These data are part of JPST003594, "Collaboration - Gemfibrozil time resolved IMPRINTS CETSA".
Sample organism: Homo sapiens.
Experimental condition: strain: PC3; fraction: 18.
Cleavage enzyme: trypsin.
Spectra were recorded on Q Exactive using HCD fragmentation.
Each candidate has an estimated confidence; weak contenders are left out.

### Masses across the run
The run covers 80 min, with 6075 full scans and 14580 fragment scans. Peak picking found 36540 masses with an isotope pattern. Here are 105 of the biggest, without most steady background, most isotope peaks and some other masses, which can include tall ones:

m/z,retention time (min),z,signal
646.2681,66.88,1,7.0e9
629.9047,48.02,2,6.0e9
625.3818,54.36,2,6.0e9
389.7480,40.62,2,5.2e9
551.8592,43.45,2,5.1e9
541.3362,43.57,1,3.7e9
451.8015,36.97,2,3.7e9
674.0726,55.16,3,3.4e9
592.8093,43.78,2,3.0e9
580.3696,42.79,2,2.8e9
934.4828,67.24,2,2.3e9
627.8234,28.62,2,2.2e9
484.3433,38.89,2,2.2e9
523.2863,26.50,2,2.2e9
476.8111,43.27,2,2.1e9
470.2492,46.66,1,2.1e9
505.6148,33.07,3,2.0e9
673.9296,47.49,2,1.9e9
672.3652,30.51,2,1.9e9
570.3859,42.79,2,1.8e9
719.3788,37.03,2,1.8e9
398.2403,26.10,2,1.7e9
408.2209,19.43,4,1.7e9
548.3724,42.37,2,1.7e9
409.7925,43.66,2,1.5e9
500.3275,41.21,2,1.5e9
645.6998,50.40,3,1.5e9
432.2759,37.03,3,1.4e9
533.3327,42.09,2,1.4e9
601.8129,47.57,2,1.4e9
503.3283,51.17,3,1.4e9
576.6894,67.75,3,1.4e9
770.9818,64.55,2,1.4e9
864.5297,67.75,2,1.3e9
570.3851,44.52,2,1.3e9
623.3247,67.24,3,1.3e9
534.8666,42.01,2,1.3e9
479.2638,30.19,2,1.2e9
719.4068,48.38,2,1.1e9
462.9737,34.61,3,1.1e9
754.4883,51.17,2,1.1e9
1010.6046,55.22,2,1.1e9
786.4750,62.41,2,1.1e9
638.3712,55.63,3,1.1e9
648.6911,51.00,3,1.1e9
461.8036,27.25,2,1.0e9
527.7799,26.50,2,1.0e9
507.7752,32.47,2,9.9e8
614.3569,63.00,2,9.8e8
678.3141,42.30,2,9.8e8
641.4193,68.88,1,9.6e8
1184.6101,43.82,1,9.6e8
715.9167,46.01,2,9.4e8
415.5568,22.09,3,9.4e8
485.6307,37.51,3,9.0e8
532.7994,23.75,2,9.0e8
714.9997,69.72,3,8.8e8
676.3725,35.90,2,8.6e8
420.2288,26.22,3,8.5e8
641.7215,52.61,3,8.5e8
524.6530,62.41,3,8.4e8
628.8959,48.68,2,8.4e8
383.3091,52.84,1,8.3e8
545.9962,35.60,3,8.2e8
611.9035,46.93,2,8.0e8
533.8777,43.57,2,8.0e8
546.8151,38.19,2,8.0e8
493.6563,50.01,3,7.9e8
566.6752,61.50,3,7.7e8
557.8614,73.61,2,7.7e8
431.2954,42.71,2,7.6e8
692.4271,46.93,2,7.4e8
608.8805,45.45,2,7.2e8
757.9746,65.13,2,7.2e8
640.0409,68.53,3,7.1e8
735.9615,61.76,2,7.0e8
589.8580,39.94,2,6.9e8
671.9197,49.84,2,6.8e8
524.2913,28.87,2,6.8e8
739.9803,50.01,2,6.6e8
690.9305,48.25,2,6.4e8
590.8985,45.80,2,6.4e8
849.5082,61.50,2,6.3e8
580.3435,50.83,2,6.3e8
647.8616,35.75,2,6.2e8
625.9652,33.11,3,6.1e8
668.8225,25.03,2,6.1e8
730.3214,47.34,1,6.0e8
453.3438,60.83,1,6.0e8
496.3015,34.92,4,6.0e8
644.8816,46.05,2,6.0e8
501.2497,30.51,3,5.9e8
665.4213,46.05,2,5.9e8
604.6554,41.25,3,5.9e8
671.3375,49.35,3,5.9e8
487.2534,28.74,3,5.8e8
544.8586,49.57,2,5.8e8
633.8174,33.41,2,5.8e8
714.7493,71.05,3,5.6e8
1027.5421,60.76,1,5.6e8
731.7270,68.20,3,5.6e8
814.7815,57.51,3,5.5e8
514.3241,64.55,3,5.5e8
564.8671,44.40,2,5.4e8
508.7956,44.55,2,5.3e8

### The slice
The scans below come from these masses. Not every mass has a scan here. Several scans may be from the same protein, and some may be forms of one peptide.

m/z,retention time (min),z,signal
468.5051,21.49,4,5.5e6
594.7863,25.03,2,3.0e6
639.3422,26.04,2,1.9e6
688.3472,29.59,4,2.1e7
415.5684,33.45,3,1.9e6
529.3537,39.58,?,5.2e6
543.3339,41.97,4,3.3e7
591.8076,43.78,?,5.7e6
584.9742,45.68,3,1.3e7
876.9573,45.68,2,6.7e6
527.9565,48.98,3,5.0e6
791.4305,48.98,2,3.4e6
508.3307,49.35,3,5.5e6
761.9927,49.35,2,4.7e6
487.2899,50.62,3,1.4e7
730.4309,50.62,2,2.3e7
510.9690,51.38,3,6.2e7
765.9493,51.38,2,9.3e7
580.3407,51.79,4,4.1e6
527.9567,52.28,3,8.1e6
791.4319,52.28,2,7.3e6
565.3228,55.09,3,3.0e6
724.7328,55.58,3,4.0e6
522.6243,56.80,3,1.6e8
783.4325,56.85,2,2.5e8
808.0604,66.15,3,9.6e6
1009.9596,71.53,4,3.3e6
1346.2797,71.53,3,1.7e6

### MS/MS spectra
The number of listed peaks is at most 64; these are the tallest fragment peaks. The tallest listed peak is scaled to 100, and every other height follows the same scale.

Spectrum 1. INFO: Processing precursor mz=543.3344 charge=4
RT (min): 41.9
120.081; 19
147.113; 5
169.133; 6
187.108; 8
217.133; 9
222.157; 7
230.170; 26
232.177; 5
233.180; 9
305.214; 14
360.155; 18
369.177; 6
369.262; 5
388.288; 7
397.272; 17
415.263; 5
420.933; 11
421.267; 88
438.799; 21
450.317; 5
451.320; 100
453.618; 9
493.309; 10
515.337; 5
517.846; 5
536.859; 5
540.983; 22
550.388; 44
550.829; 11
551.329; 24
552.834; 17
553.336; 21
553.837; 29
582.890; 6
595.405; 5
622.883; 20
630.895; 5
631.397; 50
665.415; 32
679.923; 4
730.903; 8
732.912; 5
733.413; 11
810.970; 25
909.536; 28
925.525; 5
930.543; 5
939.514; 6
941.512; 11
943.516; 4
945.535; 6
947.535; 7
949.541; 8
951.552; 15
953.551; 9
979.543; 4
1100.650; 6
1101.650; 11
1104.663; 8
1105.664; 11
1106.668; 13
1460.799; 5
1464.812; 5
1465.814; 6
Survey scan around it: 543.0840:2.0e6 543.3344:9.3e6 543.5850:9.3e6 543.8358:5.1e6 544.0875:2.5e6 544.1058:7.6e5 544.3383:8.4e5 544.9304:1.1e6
Best hit: [+304.2071]-K[+304.2071]RPVGDPFDVK[+304.2071]
Assignment confidence: 0.98
Other possibilities: -
Assigned peaks:
  451.320 y1
  421.267 b6³⁺
  631.397 b6²⁺
  550.388 y2
  665.415 y3
  909.536 y5
  810.970 b9²⁺
  540.983 b9³⁺
  438.799 b2-NH3²⁺
  622.883 b6-NH3²⁺
  120.081 imm. F
  360.155 internal DPF
  305.214 intact tag
  453.618 b7³⁺
  369.177 internal PVGD
  369.262 b1²⁺
  536.859 b4-NH3²⁺
  679.923 b7²⁺

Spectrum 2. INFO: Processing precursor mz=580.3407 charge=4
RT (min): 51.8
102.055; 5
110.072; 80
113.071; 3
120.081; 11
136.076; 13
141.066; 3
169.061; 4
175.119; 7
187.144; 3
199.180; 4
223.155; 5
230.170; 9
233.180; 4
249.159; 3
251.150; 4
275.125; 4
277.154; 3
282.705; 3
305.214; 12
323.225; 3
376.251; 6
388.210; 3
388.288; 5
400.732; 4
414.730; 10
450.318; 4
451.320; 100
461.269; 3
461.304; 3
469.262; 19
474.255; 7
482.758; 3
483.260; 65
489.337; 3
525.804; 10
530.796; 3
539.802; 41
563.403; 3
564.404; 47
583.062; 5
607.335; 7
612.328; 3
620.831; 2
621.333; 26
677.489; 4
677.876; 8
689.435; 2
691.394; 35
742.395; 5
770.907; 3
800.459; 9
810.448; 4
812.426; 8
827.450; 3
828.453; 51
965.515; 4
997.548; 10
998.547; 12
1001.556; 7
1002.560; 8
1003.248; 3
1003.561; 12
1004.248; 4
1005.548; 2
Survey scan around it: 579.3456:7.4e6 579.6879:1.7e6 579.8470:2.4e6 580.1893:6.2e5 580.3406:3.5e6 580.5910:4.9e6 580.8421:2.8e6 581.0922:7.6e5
Best hit: [+304.2071]-ALSDHHIYLEGTLLK[+304.2071]
Assignment confidence: 0.99
Other possibilities: -
Assigned peaks:
  451.320 y1
  110.072 imm. H
  483.260 b6²⁺
  828.453 b5
  564.404 y2
  539.802 b7²⁺
  691.394 b4
  621.333 b8²⁺
  136.076 imm. Y
  305.214 intact tag
  414.730 b5²⁺
  800.459 a5
  812.426 b12-H2O²⁺
  677.876 b9²⁺
  474.255 b6-H2O²⁺
  376.251 b1
  742.395 b10²⁺
  102.055 imm. E
  223.155 internal HI-CO
  677.489 y3
  810.448 b5-H2O
  965.515 b6
  275.125 internal HH
  251.150 internal HI
  249.159 internal IY-CO
  612.328 b8-H2O²⁺
  530.796 b7-H2O²⁺
  489.337 b2
  770.907 b11²⁺
  277.154 internal IY
  388.210 internal HHI
  282.705 y2²⁺

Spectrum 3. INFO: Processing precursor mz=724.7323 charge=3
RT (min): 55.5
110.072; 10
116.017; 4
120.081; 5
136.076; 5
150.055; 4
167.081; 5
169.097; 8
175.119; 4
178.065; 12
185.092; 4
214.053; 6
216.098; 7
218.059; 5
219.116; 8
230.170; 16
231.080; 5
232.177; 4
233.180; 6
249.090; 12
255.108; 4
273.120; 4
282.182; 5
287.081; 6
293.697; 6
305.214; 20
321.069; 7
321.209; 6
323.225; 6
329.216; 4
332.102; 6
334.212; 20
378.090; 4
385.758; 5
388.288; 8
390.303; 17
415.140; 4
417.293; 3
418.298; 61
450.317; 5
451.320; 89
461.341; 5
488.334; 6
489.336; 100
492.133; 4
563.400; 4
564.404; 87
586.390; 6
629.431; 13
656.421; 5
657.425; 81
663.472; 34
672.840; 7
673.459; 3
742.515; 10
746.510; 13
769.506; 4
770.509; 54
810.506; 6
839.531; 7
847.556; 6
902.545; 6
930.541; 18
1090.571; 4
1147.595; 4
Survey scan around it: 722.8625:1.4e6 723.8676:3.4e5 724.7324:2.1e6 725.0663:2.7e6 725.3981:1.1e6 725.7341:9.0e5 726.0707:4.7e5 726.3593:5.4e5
Best hit: [+304.2071]-LAPALC[+57.0215]C[+57.0215]GNTM[+15.9949]VLK[+304.2071]
Assignment confidence: 0.99
Other possibilities: -
Assigned peaks:
  489.336 b2
  451.320 y1
  564.404 y2
  657.425 b4
  418.298 b1
  770.509 b5
  663.472 y3
  305.214 intact tag
  930.541 b6
  390.303 a1
  746.510 y4-CH4SO
  629.431 a4
  249.090 internal TM[+15.9949]
  742.515 a5
  169.097 internal AP
  216.098 internal NT
  321.069 internal C[+57.0215]C[+57.0215]
  332.102 internal C[+57.0215]GN
  847.556 y5-CH4SO
  810.506 y4
  586.390 b3
  902.545 a6
  461.341 a2
  218.059 internal C[+57.0215]G
  231.080 internal TM[+15.9949]-H2O
  282.182 internal PAL
  1090.571 b7
  273.120 internal GNT
  1147.595 b8
  255.108 internal GNT-H2O
  492.133 internal C[+57.0215]C[+57.0215]GN
  378.090 internal C[+57.0215]C[+57.0215]G

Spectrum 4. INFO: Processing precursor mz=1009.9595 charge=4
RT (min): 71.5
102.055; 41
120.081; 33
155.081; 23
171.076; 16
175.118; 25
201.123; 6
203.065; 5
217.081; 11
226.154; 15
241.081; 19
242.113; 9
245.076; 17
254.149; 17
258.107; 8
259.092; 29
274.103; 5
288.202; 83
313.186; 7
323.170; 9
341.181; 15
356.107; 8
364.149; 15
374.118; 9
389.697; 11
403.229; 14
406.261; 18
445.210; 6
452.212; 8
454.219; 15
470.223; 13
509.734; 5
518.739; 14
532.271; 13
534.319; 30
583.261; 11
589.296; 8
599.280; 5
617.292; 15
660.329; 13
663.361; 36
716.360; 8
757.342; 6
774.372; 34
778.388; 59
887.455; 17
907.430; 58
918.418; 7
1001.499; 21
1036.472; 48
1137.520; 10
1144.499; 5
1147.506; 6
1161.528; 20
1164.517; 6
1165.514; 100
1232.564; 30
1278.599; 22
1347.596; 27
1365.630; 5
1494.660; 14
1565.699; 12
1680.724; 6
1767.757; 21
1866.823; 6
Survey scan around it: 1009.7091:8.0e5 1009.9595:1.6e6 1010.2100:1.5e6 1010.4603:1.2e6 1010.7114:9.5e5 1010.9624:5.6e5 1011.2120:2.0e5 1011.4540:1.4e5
Best hit: [+304.2071]-TQEDEEEISTSPGVSEFVSDAFDAC[+57.0215]NLNQEDLR with an M+1 precursor
Assignment confidence: 0.99
Other possibilities: -
Assigned peaks:
  1165.514 b7
  288.202 y2
  778.388 b4
  907.430 b5
  1036.472 b6
  102.055 imm. E
  663.361 b3
  774.372 y6
  120.081 imm. F
  1232.564 y10
  534.319 b2
  259.092 internal EE
  1347.596 y11
  175.118 y1
  155.081 internal PG
  1278.599 b8
  1001.499 y8
  1767.757 y15
  1161.528 y9
  241.081 internal EE-H2O
  406.261 b1
  254.149 internal PGV
  245.076 internal ED
  887.455 y7
  617.292 internal PGVSEF
  364.149 internal SEF
  341.181 internal SPGV
  403.229 y3
  1494.660 y12
  470.223 internal PGVSE
  660.329 y5
  532.271 y4
  1565.699 y13
  217.081 internal SE
  1137.520 a7
  242.113 internal SPG
  374.118 internal EDE
  356.107 internal EDE-H2O
  258.107 internal QE
  757.342 y6-NH3
  1680.724 y14
  1147.506 b7-H2O
  1866.823 y16
  201.123 internal IS
  203.065 internal SD
  1365.630 b9
  274.103 internal SDA
  1144.499 y9-NH3

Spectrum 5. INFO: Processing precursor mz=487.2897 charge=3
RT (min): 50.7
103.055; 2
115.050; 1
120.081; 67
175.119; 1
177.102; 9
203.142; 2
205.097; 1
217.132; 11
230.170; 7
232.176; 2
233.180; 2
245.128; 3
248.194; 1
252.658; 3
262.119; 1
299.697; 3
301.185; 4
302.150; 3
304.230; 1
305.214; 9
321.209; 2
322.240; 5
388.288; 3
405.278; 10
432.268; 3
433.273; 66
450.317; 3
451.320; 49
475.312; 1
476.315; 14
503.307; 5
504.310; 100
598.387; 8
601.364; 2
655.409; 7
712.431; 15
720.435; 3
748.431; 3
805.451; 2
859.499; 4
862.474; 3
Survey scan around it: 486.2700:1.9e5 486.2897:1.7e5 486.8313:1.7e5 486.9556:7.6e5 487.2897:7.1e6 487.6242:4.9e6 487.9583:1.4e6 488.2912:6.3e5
Best hit: [+304.2071]-QAPFGGFK[+304.2071]
Assignment confidence: 0.99
Other possibilities: -
Assigned peaks:
  504.310 b2
  120.081 imm. F
  433.273 b1
  451.320 y1
  712.431 y4
  476.315 a2
  217.132 internal PF-CO
  405.278 a1
  177.102 internal FG-CO
  305.214 intact tag
  598.387 y2
  655.409 y3
  859.499 y5
  862.474 b6
  302.150 internal PFG
  245.128 internal PF
  748.431 b4
  299.697 y2²⁺
  720.435 a4
  805.451 b5
  601.364 b3
  205.097 internal FG
  262.119 internal FGG
  115.050 internal GG

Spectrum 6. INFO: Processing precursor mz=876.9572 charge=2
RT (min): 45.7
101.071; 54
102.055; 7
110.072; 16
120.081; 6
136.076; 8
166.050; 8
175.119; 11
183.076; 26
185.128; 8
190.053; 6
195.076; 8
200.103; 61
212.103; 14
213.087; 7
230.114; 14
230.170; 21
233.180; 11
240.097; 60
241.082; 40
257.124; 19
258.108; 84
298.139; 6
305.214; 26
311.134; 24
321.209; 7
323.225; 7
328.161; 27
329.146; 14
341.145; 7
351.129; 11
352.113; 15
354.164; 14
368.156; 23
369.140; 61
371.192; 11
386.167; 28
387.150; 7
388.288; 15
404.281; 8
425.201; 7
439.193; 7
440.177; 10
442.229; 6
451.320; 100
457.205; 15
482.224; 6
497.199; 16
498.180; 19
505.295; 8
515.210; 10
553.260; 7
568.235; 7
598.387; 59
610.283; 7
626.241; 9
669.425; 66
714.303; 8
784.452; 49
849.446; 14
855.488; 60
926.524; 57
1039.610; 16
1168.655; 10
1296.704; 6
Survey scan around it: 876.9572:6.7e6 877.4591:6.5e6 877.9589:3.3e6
Best hit: AQQEQELAADAFK[+304.2071]
Assignment confidence: 0.99
Other possibilities: -
Assigned peaks:
  451.320 y1
  258.108 internal QE
  669.425 y3
  369.140 internal EQE-H2O
  200.103 b2
  240.097 internal QE-H2O
  855.488 y5
  598.387 y2
  926.524 y6
  101.071 imm. Q
  784.452 y4
  386.167 internal QQE
  328.161 b3
  183.076 b2-NH3
  305.214 intact tag
  311.134 b3-NH3
  368.156 internal QQE-H2O
  257.124 internal QQ
  1039.610 y7
  457.205 b4
  329.146 internal AADA
  230.114 internal QE-CO
  371.192 internal QEL
  1168.655 y8
  515.210 internal QEQE
  440.177 b4-NH3
  185.128 internal LA
  714.303 b6
  387.150 internal EQE
  102.055 imm. E
  439.193 b4-H2O
  568.235 b5-NH3
  120.081 imm. F
  1296.704 y9
  442.229 internal QELA

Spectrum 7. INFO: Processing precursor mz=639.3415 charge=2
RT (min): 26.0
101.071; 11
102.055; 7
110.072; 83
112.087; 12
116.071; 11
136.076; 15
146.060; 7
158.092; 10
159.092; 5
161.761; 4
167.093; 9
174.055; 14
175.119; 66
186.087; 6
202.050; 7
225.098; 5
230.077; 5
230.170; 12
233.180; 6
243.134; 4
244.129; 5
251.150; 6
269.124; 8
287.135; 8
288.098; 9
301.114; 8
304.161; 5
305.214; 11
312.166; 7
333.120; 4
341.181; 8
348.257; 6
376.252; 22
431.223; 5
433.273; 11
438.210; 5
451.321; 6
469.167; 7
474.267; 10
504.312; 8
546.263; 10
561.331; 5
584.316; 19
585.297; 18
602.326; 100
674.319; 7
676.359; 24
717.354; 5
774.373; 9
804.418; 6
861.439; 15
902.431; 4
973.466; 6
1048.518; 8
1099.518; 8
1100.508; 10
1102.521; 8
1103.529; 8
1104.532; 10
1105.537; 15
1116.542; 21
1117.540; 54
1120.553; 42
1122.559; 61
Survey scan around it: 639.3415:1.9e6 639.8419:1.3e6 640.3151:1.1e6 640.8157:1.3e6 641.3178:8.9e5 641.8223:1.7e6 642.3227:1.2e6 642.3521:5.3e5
Best hit: [+304.2071]-AQGDQGLER
Assignment confidence: 0.99
Other possibilities: -
Assigned peaks:
  602.326 y5
  175.119 y1
  676.359 b4
  376.252 b1
  584.316 y5-H2O
  585.297 y5-NH3
  861.439 b6
  112.087 imm. R-NH3
  305.214 intact tag
  101.071 imm. Q
  158.092 y1-NH3
  474.267 y4
  774.373 y7
  301.114 internal QGD
  287.135 y2-NH3
  504.312 b2
  102.055 imm. E
  804.418 b5
  348.257 a1
  717.354 y6
  561.331 b3
  304.161 y2
  902.431 y8

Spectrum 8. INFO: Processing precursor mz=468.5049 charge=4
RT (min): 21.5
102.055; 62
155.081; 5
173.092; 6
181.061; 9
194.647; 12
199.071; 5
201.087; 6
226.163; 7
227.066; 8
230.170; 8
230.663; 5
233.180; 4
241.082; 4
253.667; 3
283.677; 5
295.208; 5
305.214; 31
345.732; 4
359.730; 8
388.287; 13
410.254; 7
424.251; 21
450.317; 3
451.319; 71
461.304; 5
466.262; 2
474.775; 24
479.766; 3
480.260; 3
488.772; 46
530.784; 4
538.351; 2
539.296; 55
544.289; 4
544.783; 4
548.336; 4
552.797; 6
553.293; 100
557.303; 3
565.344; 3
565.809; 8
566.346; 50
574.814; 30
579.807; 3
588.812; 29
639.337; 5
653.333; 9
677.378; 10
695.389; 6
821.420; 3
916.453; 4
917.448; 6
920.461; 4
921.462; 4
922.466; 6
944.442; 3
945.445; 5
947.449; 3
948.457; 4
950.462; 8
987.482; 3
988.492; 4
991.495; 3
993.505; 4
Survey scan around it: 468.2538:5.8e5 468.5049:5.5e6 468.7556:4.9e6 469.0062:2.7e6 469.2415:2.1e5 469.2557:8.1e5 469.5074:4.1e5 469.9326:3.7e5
Best hit: RK[+304.2071]EEEEAEDK[+304.2071]
Assignment confidence: 0.99
Other possibilities: -
Assigned peaks:
  553.293 b6²⁺
  451.319 y1
  102.055 imm. E
  566.346 y2
  488.772 b5²⁺
  305.214 intact tag
  588.812 b7²⁺
  424.251 b4²⁺
  677.378 y3-H2O
  653.333 b8²⁺
  359.730 b3²⁺
  226.163 y1²⁺
  695.389 y3
  201.087 internal EA
  173.092 internal EA-CO
  283.677 y2²⁺
  295.208 b2²⁺
  544.783 b6-NH3²⁺
  544.289 b6-H2O²⁺
  548.336 y2-H2O
  479.766 b5-H2O²⁺
  480.260 b5-NH3²⁺
  579.807 b7-H2O²⁺

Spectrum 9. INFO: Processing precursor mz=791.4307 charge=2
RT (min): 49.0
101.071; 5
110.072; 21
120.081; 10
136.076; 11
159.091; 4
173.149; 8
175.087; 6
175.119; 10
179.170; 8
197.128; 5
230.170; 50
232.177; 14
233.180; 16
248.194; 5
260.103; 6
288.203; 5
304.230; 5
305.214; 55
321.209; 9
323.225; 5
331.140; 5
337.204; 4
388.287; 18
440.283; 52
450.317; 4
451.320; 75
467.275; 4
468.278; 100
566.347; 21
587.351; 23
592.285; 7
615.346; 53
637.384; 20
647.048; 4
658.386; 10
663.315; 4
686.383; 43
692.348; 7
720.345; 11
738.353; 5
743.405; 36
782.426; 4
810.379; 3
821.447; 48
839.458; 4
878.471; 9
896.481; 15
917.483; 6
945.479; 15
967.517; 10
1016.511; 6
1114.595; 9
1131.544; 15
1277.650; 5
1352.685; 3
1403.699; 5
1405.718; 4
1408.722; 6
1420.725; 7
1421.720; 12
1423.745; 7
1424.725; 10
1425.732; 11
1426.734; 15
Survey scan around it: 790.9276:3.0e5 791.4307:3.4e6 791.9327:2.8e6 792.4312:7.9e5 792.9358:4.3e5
Best hit: [+304.2071]-YFAGW[+15.9949]ADK[+304.2071]
Assignment confidence: 0.90
Other possibilities: -
Assigned peaks:
  468.278 b1
  451.320 y1
  305.214 intact tag
  615.346 b2
  440.283 a1
  821.447 y4-H2O
  686.383 b3
  743.405 b4
  587.351 a2
  566.347 y2
  637.384 y3
  945.479 b5
  1131.544 b7
  896.481 y5
  136.076 imm. Y
  120.081 imm. F
  967.517 y6
  658.386 a3
  1114.595 y7
  878.471 y5-H2O
  1016.511 b6
  917.483 a5
  260.103 internal GW[+15.9949]
  331.140 internal AGW[+15.9949]
  782.426 p-H2O²⁺
  159.091 imm. W
  839.458 y4

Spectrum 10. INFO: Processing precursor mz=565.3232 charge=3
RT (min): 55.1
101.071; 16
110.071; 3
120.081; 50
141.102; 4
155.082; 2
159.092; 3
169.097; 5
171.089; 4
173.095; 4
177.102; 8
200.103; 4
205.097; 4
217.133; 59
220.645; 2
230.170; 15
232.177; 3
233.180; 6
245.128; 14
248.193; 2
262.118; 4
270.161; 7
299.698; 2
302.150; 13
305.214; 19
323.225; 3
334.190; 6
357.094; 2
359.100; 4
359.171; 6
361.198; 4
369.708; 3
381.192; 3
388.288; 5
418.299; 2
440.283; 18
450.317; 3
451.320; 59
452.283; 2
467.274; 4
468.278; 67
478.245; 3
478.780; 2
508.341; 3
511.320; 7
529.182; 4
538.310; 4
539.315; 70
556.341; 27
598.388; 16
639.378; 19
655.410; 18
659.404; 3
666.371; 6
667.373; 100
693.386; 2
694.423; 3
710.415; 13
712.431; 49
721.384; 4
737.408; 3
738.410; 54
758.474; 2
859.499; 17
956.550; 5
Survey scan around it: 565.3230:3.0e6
Compared with scan 5, the neutral mass is about 234.10 Da heavier. The peaks in common include that scan's y1, y2, y2²⁺, y3, y4 and y5. Shifted by that mass: scan 5's b1 to 667.373 (b3 here), b2 to 738.410 (b4 here).
Best hit: [+304.2071]-YAQAPFGGFK[+304.2071]
Assignment confidence: 0.99
Other possibilities: -
Assigned peaks:
  667.373 b3
  539.315 b2
  468.278 b1
  451.320 y1
  217.133 internal PF-CO
  738.410 b4
  120.081 imm. F
  712.431 y4
  639.378 a3
  305.214 intact tag
  655.410 y3
  440.283 a1
  859.499 y5
  598.388 y2
  101.071 imm. Q
  245.128 internal PF
  302.150 internal PFG
  710.415 a4
  177.102 internal FG-CO
  511.320 a2
  359.171 internal PFGG
  956.550 y6
  169.097 internal AP
  141.102 internal AP-CO
  205.097 internal FG
  262.118 internal FGG
  200.103 internal AQ
  721.384 b4-NH3
  694.423 y4-H2O
  299.698 y2²⁺
  478.780 y6²⁺

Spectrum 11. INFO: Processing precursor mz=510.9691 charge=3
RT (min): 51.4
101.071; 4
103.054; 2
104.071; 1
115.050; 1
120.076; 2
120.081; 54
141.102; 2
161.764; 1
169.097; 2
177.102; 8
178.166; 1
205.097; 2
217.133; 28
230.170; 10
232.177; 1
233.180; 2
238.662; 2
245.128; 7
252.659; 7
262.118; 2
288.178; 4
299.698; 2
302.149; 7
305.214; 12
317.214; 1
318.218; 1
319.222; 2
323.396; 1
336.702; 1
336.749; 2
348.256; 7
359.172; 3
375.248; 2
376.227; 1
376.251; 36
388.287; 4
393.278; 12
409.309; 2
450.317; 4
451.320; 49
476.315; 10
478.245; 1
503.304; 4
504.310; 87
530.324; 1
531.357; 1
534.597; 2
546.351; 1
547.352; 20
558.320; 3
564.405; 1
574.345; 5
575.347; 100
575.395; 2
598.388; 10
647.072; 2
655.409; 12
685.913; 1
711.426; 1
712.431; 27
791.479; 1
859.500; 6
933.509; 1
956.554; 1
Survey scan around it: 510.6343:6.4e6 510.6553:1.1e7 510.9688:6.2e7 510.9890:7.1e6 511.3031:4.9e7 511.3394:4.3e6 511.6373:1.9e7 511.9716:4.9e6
Relative to scan 5, this peptide measures about 71.04 Da heavier. Recurring here: scan 5's y1, y2, y2²⁺, y3, y4 and y5. Moved by the same mass: that scan's b1 to 504.310 (b2 here), b2 to 575.347 (b3 here), b6 to 933.509 (b7 here).
Best hit: [+304.2071]-AQAPFGGFK[+304.2071]
Assignment confidence: 0.99
Other possibilities: -
Assigned peaks:
  575.347 b3
  504.310 b2
  120.081 imm. F
  451.320 y1
  376.251 b1
  217.133 internal PF-CO
  712.431 y4
  547.352 a3
  305.214 intact tag
  655.409 y3
  476.315 a2
  598.388 y2
  177.102 internal FG-CO
  302.149 internal PFG
  245.128 internal PF
  348.256 a1
  859.500 y5
  101.071 imm. Q
  359.172 internal PFGG
  558.320 b3-NH3
  205.097 internal FG
  262.118 internal FGG
  299.698 y2²⁺
  169.097 internal AP
  141.102 internal AP-CO
  933.509 b7
  956.554 y6
  115.050 internal GG

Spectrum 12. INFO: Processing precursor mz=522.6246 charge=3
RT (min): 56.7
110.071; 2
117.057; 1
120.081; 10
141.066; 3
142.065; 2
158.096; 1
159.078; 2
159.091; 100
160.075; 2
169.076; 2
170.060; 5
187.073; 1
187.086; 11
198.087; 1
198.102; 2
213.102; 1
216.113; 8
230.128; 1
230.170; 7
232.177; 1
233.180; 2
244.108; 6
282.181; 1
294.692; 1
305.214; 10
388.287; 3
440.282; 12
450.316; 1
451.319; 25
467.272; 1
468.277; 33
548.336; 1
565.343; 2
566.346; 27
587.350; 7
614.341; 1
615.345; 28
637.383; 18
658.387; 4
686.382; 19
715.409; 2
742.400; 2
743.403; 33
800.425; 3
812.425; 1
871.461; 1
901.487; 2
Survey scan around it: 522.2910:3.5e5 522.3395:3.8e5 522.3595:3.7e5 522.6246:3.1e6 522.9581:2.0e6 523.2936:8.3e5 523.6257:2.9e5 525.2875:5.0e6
Relative to scan 9, the neutral mass is about 15.99 Da lighter. The peaks in common include that scan's b1, b2, b3, b4, y1, y2 and y3.
Best hit: [+304.2071]-YFAGWADK[+304.2071]
Assignment confidence: 0.99
Other possibilities: -
Assigned peaks:
  159.091 imm. W
  743.403 b4
  468.277 b1
  615.345 b2
  566.346 y2
  451.319 y1
  686.382 b3
  637.383 y3
  440.282 a1
  305.214 intact tag
  120.081 imm. F
  216.113 internal GW-CO
  587.350 a2
  244.108 internal GW
  658.387 a3
  159.078 internal AD-CO
  715.409 a4
  187.073 internal AD
  548.336 y2-H2O

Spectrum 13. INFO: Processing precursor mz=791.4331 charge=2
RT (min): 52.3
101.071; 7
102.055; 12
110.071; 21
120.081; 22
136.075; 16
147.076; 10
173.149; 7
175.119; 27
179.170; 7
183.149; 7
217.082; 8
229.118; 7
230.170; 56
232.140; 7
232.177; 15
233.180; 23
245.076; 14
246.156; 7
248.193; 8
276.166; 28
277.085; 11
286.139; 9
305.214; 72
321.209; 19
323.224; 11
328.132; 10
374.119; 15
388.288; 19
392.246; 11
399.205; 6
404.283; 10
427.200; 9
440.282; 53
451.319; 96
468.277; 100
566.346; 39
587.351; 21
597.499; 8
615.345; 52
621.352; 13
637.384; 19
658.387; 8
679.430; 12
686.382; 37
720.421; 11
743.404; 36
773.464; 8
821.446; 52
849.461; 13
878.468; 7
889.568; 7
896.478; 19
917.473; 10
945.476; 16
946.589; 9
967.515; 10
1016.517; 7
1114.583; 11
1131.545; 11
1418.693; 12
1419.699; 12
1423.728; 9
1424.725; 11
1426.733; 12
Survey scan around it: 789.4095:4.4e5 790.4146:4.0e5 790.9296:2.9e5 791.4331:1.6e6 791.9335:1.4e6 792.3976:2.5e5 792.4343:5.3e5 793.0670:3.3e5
Same precursor as scan 9, but 3 min later. Shared peaks include scan 9's b6, b7, y1, y2, y3, y5, y6 and y7.
Best hit: [+304.2071]-YFAGW[+15.9949]ADK[+304.2071]
Assignment confidence: 0.90
Other possibilities: -
Assigned peaks:
  468.277 b1
  451.319 y1
  305.214 intact tag
  440.282 a1
  615.345 b2
  821.446 y4-H2O
  566.346 y2
  686.382 b3
  743.404 b4
  120.081 imm. F
  587.351 a2
  637.384 y3
  896.478 y5
  136.075 imm. Y
  945.476 b5
  1131.545 b7
  1114.583 y7
  967.515 y6
  658.387 a3
  1016.517 b6
  878.468 y5-H2O

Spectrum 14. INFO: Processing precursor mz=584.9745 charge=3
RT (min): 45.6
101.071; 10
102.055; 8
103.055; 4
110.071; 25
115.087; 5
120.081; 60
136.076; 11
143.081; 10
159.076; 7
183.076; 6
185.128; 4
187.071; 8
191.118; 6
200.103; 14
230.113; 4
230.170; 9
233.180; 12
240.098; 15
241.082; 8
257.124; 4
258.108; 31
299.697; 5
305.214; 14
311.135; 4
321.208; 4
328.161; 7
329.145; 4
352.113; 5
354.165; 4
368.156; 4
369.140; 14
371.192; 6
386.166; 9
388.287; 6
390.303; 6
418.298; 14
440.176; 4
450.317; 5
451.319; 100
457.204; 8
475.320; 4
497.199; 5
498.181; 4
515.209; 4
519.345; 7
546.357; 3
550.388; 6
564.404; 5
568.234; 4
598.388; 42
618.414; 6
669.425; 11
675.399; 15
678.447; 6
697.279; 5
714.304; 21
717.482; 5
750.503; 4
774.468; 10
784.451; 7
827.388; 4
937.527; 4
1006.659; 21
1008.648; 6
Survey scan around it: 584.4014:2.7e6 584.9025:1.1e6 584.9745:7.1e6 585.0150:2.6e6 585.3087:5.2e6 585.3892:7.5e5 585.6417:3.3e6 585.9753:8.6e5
The same neutral mass as scan 6, at another charge and at about the same time. The peaks in common include scan 6's b2, b3, b4, b6, y1, y2, y3 and y4.
Best hit: AQQEQELAADAFK[+304.2071]
Assignment confidence: 0.99
Other possibilities: -
Assigned peaks:
  451.319 y1
  120.081 imm. F
  598.388 y2
  258.108 internal QE
  714.304 b6
  240.098 internal QE-H2O
  305.214 intact tag
  200.103 b2
  669.425 y3
  101.071 imm. Q
  143.081 internal AA
  386.166 internal QQE
  187.071 internal AD
  102.055 imm. E
  457.204 b4
  159.076 internal AD-CO
  784.451 y4
  328.161 b3
  183.076 b2-NH3
  371.192 internal QEL
  697.279 b6-NH3
  115.087 internal AA-CO
  299.697 y2²⁺
  827.388 b7
  440.176 b4-NH3
  257.124 internal QQ
  368.156 internal QQE-H2O
  185.128 internal LA
  515.209 internal QEQE
  311.135 b3-NH3
  329.145 internal AADA
  230.113 internal QE-CO
  568.234 b5-NH3

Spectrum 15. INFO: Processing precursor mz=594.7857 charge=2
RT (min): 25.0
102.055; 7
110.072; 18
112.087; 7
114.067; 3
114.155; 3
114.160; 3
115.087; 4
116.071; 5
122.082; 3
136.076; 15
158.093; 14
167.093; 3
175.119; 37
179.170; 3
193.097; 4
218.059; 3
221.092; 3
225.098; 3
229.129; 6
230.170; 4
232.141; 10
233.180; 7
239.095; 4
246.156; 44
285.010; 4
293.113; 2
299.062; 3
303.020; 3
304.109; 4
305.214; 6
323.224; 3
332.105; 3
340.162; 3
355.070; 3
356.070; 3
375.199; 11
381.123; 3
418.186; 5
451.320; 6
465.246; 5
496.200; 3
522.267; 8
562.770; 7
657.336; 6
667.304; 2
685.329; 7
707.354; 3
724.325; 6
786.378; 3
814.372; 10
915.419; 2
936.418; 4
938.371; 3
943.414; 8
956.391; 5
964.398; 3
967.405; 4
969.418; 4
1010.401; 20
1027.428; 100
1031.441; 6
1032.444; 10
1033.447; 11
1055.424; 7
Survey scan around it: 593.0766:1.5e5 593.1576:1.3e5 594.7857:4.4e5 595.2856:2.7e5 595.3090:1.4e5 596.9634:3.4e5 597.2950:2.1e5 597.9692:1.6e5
Best hit: [+304.2071]-C[+57.0215]GYEEAR
Assignment confidence: 0.99
Other possibilities: -
Assigned peaks:
  246.156 y2
  175.119 y1
  136.076 imm. Y
  158.093 y1-NH3
  375.199 y3
  814.372 b4
  522.267 b2
  943.414 b5
  102.055 imm. E
  685.329 b3
  112.087 imm. R-NH3
  305.214 intact tag
  229.129 y2-NH3
  657.336 a3
  724.325 y6
  465.246 b1
  786.378 a4
  915.419 a5
  667.304 y5

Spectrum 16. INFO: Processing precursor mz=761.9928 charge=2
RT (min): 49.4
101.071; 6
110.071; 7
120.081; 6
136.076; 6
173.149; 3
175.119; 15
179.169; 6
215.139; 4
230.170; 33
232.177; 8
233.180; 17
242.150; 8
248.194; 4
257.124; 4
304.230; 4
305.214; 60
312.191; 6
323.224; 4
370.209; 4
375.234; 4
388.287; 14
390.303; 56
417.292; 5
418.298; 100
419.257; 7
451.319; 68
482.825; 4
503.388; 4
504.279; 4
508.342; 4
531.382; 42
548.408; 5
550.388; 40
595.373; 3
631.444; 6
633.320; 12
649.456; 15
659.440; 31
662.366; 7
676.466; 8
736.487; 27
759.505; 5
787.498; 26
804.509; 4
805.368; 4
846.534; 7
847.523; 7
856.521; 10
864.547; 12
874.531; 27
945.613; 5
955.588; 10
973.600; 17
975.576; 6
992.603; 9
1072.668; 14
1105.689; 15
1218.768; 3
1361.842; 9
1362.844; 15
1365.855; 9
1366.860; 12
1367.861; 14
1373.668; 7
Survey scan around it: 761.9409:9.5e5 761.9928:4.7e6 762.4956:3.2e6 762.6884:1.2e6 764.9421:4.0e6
Best hit: [+304.2071]-ILQQSVVK[+304.2071]
Assignment confidence: 0.99
Other possibilities: -
Assigned peaks:
  418.298 b1
  451.319 y1
  305.214 intact tag
  390.303 a1
  531.382 b2
  550.388 y2
  659.440 b3
  736.487 y4
  874.531 b5
  787.498 b4
  973.600 b6
  649.456 y3
  1105.689 y7
  1072.668 b7
  864.547 y5
  955.588 b6-H2O
  856.521 b5-H2O
  992.603 y6
  242.150 internal LQ
  846.534 y5-H2O
  847.523 y5-NH3
  631.444 a3
  101.071 imm. Q
  975.576 y6-NH3
  759.505 a4
  503.388 a2
  257.124 internal QQ
  370.209 internal LQQ

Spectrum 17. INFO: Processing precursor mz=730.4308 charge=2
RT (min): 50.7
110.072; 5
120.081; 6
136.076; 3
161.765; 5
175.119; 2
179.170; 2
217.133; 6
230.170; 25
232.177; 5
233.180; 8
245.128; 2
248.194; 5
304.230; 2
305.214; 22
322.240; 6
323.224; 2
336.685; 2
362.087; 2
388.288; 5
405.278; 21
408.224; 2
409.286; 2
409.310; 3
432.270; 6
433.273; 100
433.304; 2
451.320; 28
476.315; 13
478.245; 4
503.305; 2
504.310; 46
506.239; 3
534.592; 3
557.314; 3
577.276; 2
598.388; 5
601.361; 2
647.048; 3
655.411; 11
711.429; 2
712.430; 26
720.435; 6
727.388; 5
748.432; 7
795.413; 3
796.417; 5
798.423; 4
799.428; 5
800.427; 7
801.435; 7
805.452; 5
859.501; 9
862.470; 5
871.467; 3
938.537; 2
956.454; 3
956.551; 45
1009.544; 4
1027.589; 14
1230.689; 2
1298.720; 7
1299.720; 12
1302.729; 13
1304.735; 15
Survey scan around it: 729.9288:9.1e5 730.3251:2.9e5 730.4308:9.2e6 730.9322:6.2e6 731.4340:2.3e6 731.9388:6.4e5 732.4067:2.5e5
Same neutral mass as scan 5, in a different charge state and at about the same time. Shared peaks include that scan's b4, b5, b6, y1, y2, y3, y4 and y5.
Best hit: [+304.2071]-QAPFGGFK[+304.2071]
Assignment confidence: 0.99
Other possibilities: -
Assigned peaks:
  433.273 b1
  504.310 b2
  956.551 y6
  451.320 y1
  712.430 y4
  305.214 intact tag
  405.278 a1
  1027.589 y7
  476.315 a2
  655.411 y3
  859.501 y5
  748.432 b4
  217.133 internal PF-CO
  720.435 a4
  120.081 imm. F
  805.452 b5
  598.388 y2
  862.470 b6
  1009.544 b7
  506.239 internal PFGGF
  245.128 internal PF
  601.361 b3

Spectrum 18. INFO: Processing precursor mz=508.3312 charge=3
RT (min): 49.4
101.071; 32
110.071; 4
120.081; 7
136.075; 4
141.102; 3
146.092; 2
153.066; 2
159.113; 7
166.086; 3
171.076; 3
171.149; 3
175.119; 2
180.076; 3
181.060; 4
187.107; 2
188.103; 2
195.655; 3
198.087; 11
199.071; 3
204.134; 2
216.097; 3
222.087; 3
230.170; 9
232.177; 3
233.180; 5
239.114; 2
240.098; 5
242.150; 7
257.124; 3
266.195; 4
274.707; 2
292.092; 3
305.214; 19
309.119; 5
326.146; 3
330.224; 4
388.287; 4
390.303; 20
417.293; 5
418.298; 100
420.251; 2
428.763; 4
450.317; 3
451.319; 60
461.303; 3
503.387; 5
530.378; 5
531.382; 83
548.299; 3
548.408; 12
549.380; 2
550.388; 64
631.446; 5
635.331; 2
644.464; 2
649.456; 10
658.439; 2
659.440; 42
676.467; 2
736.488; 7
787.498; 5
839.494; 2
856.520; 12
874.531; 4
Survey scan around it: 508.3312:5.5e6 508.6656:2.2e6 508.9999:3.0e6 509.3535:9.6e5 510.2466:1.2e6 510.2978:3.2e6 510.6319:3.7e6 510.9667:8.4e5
Same neutral mass as scan 16, at another charge and at about the same time. Shared peaks include that scan's b2, b3, b4, b5, y1, y2, y3 and y4.
Best hit: [+304.2071]-ILQQSVVK[+304.2071]
Assignment confidence: 0.99
Other possibilities: -
Assigned peaks:
  418.298 b1
  531.382 b2
  550.388 y2
  451.319 y1
  659.440 b3
  101.071 imm. Q
  390.303 a1
  305.214 intact tag
  856.520 b5-H2O
  198.087 internal QS-H2O
  649.456 y3
  242.150 internal LQ
  159.113 internal SV-CO
  736.488 y4
  631.446 a3
  503.387 a2
  787.498 b4
  874.531 b5
  257.124 internal QQ
  216.097 internal QS
  187.107 internal SV
  188.103 internal QS-CO

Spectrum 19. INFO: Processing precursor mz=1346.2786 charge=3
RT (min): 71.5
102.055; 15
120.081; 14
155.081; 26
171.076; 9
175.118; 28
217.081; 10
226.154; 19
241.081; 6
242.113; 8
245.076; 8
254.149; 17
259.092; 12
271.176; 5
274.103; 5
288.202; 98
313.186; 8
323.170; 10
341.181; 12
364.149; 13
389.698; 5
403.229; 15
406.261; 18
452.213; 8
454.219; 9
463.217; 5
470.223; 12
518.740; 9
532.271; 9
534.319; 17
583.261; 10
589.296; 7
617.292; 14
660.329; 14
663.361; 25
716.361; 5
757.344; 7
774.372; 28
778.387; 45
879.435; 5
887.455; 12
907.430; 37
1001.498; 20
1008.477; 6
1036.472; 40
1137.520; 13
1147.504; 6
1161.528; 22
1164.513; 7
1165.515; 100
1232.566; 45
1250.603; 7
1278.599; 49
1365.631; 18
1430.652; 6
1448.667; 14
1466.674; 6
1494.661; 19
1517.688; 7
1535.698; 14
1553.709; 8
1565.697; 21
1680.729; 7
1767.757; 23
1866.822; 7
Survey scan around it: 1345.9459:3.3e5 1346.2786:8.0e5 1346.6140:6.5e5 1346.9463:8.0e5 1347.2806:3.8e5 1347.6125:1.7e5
Best hit: [+304.2071]-TQEDEEEISTSPGVSEFVSDAFDAC[+57.0215]NLNQEDLR with an M+1 precursor
Assignment confidence: 0.99
Other possibilities: -
Assigned peaks:
  1165.515 b7
  288.202 y2
  1278.599 b8
  1232.566 y10
  778.387 b4
  1036.472 b6
  907.430 b5
  774.372 y6
  175.118 y1
  155.081 internal PG
  663.361 b3
  1767.757 y15
  1161.528 y9
  1565.697 y13
  1001.498 y8
  1494.661 y12
  406.261 b1
  1365.631 b9
  534.319 b2
  254.149 internal PGV
  102.055 imm. E
  403.229 y3
  660.329 y5
  1535.698 b11-H2O
  1448.667 b10-H2O
  120.081 imm. F
  617.292 internal PGVSEF
  1137.520 a7
  364.149 internal SEF
  470.223 internal PGVSE
  259.092 internal EE
  887.455 y7
  341.181 internal SPGV
  217.081 internal SE
  532.271 y4
  245.076 internal ED
  242.113 internal SPG
  1553.709 b11
  1250.603 a8
  757.344 y6-NH3
  1680.729 y14
  1866.822 y16
  241.081 internal EE-H2O
  1147.504 b7-H2O
  1466.674 b10
  1008.477 a6
  463.217 internal VSEF
  271.176 y2-NH3
  879.435 a5
  274.103 internal SDA

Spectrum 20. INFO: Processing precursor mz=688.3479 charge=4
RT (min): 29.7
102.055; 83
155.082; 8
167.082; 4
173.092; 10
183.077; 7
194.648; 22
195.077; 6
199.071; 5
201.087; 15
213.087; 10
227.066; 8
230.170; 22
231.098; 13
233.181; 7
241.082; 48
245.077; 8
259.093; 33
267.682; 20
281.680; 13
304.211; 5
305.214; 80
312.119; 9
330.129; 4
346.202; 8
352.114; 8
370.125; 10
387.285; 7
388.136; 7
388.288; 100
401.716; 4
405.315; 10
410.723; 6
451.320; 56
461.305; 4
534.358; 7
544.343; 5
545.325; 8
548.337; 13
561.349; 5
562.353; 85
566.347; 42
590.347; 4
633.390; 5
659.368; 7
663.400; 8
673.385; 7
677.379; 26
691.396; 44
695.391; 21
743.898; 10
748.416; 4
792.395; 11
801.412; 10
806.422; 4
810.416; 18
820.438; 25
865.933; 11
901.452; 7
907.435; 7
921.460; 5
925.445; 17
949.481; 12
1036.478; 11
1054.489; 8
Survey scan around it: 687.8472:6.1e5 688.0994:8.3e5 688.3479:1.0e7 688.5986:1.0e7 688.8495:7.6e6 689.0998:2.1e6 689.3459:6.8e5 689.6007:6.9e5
Best hit: K[+304.2071]EEEEAEDK[+304.2071]EDDEDK[+304.2071]
Assignment confidence: 0.90
Other possibilities: [+304.2071]-KEEEEAEDK[+304.2071]EDDEDK[+304.2071], 0.10
Same sequence; the site is what is uncertain.
Assigned peaks (first sequence):
  562.353 b2
  102.055 imm. E
  305.214 intact tag
  451.320 y1
  241.082 internal EE-H2O
  691.396 b3
  566.347 y2
  259.093 internal EE
  677.379 y3-H2O
  820.438 b4
  695.391 y3
  810.416 y4
  925.445 y5
  201.087 internal EA
  281.680 b2²⁺
  231.098 internal EE-CO
  548.337 y2-H2O
  949.481 b5
  865.933 y9²⁺
  1036.478 y6-H2O
  743.898 y7²⁺
  370.125 internal EEE-H2O
  173.092 internal EA-CO
  405.315 a1
  801.412 y8²⁺
  312.119 internal EEA-H2O
  346.202 b3²⁺
  1054.489 y6
  545.325 b2-NH3
  663.400 a3
  227.066 internal ED-H2O
  245.077 internal ED
  673.385 b3-H2O
  907.435 y5-H2O
  901.452 y10²⁺
  388.136 internal EEE
  534.358 a2
  183.077 internal EA-H2O
  410.723 b4²⁺
  544.343 b2-H2O
  806.422 internal EDK[+304.2071]E
  401.716 b4-H2O²⁺
  748.416 internal AEDK[+304.2071]
  330.129 internal EEA

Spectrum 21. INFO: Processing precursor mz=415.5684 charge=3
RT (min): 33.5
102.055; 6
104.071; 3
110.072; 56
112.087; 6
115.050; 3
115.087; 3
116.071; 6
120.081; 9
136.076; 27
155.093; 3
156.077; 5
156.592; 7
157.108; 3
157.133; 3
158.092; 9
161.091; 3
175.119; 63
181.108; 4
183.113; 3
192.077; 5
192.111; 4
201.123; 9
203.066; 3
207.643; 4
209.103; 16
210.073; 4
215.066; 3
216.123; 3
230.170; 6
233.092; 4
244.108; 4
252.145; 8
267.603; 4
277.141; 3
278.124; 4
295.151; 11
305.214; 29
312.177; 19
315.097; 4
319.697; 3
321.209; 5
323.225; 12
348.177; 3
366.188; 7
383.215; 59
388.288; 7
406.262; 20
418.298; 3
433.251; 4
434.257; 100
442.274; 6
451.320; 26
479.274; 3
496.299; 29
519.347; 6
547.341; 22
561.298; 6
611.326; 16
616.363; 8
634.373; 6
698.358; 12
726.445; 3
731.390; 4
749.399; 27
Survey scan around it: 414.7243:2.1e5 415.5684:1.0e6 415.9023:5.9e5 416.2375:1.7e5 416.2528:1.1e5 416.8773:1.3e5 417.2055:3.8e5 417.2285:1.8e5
Best hit: [+304.2071]-ELSDIAHR
Assignment confidence: 0.99
Other possibilities: -
Assigned peaks:
  434.257 b1
  175.119 y1
  383.215 y3
  110.072 imm. H
  496.299 y4
  305.214 intact tag
  749.399 b4
  547.341 b2
  406.262 a1
  312.177 y2
  611.326 y5
  209.103 internal AH
  698.358 y6
  295.151 y2-NH3
  158.092 y1-NH3
  201.123 internal LS
  616.363 b3-H2O
  366.188 y3-NH3
  156.592 y2²⁺
  634.373 b3
  112.087 imm. R-NH3
  102.055 imm. E
  519.347 a2
  731.390 b4-H2O
  181.108 internal AH-CO
  192.111 y3²⁺
  203.066 internal SD
  479.274 y4-NH3
  157.108 y1-H2O
  183.113 internal LS-H2O

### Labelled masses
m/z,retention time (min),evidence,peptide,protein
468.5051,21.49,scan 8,RK[+304.2071]EEEEAEDK[+304.2071],CALR
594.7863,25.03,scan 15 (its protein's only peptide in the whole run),[+304.2071]-C[+57.0215]GYEEAR,MARS1 (rests on one peptide)
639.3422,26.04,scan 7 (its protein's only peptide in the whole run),[+304.2071]-AQGDQGLER,CSAD (rests on one peptide)
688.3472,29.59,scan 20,K[+304.2071]EEEEAEDK[+304.2071]EDDEDK[+304.2071] (site uncertain),CALR
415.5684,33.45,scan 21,[+304.2071]-ELSDIAHR,ALDOA
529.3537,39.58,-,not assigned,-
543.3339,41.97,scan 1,[+304.2071]-K[+304.2071]RPVGDPFDVK[+304.2071],ALDH1A3
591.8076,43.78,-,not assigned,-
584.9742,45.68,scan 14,AQQEQELAADAFK[+304.2071],PRKCSH
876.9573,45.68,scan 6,AQQEQELAADAFK[+304.2071],PRKCSH
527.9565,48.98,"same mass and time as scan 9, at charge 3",[+304.2071]-YFAGW[+15.9949]ADK[+304.2071],ALDH1A3 (or a close relative)
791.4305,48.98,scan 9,[+304.2071]-YFAGW[+15.9949]ADK[+304.2071],ALDH1A3 (or a close relative)
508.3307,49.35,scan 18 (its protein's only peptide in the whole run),[+304.2071]-ILQQSVVK[+304.2071],PDCL3 (rests on one peptide)
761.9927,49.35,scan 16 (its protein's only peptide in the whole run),[+304.2071]-ILQQSVVK[+304.2071],PDCL3 (rests on one peptide)
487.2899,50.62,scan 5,[+304.2071]-QAPFGGFK[+304.2071],ALDH1A3
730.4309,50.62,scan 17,[+304.2071]-QAPFGGFK[+304.2071],ALDH1A3
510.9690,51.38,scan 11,[+304.2071]-AQAPFGGFK[+304.2071],ALDH1A3
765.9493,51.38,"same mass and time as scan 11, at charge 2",[+304.2071]-AQAPFGGFK[+304.2071],ALDH1A3
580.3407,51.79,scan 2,[+304.2071]-ALSDHHIYLEGTLLK[+304.2071],ALDOA
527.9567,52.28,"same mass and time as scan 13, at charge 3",[+304.2071]-YFAGW[+15.9949]ADK[+304.2071],ALDH1A3 (or a close relative)
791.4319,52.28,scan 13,[+304.2071]-YFAGW[+15.9949]ADK[+304.2071],ALDH1A3 (or a close relative)
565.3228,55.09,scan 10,[+304.2071]-YAQAPFGGFK[+304.2071],ALDH1A3
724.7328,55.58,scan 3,[+304.2071]-LAPALC[+57.0215]C[+57.0215]GNTM[+15.9949]VLK[+304.2071],ALDH1A3
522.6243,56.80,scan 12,[+304.2071]-YFAGWADK[+304.2071],ALDH1A3 (or a close relative)
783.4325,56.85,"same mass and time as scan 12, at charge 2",[+304.2071]-YFAGWADK[+304.2071],ALDH1A3 (or a close relative)
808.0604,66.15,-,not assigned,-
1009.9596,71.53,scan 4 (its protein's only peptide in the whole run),[+304.2071]-TQEDEEEISTSPGVSEFVSDAFDAC[+57.0215]NLNQEDLR with an M+1 precursor,SYAP1 (rests on one peptide)
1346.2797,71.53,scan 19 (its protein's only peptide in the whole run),[+304.2071]-TQEDEEEISTSPGVSEFVSDAFDAC[+57.0215]NLNQEDLR with an M+1 precursor,SYAP1 (rests on one peptide)

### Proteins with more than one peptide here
- Scans 1, 3, 5, 9, 10, 11, 12, 13 and 17: 6 peptides of Retinaldehyde dehydrogenase 3 (ALDH1A3, P47895). These scans cover residues 143-150, 191-204, 340-350 and 472-481 of its 512 residues. 1 of the peptides could also come from a close relative.
- Scans 2 and 21: 2 peptides of Fructose-bisphosphate aldolase A (ALDOA, P04075). These scans cover residues 15-22 and 216-230 of its 364 residues.
- Scans 8 and 20: 2 peptides of Calreticulin (CALR, P27797). These scans cover residues 376-391 of its 417 residues.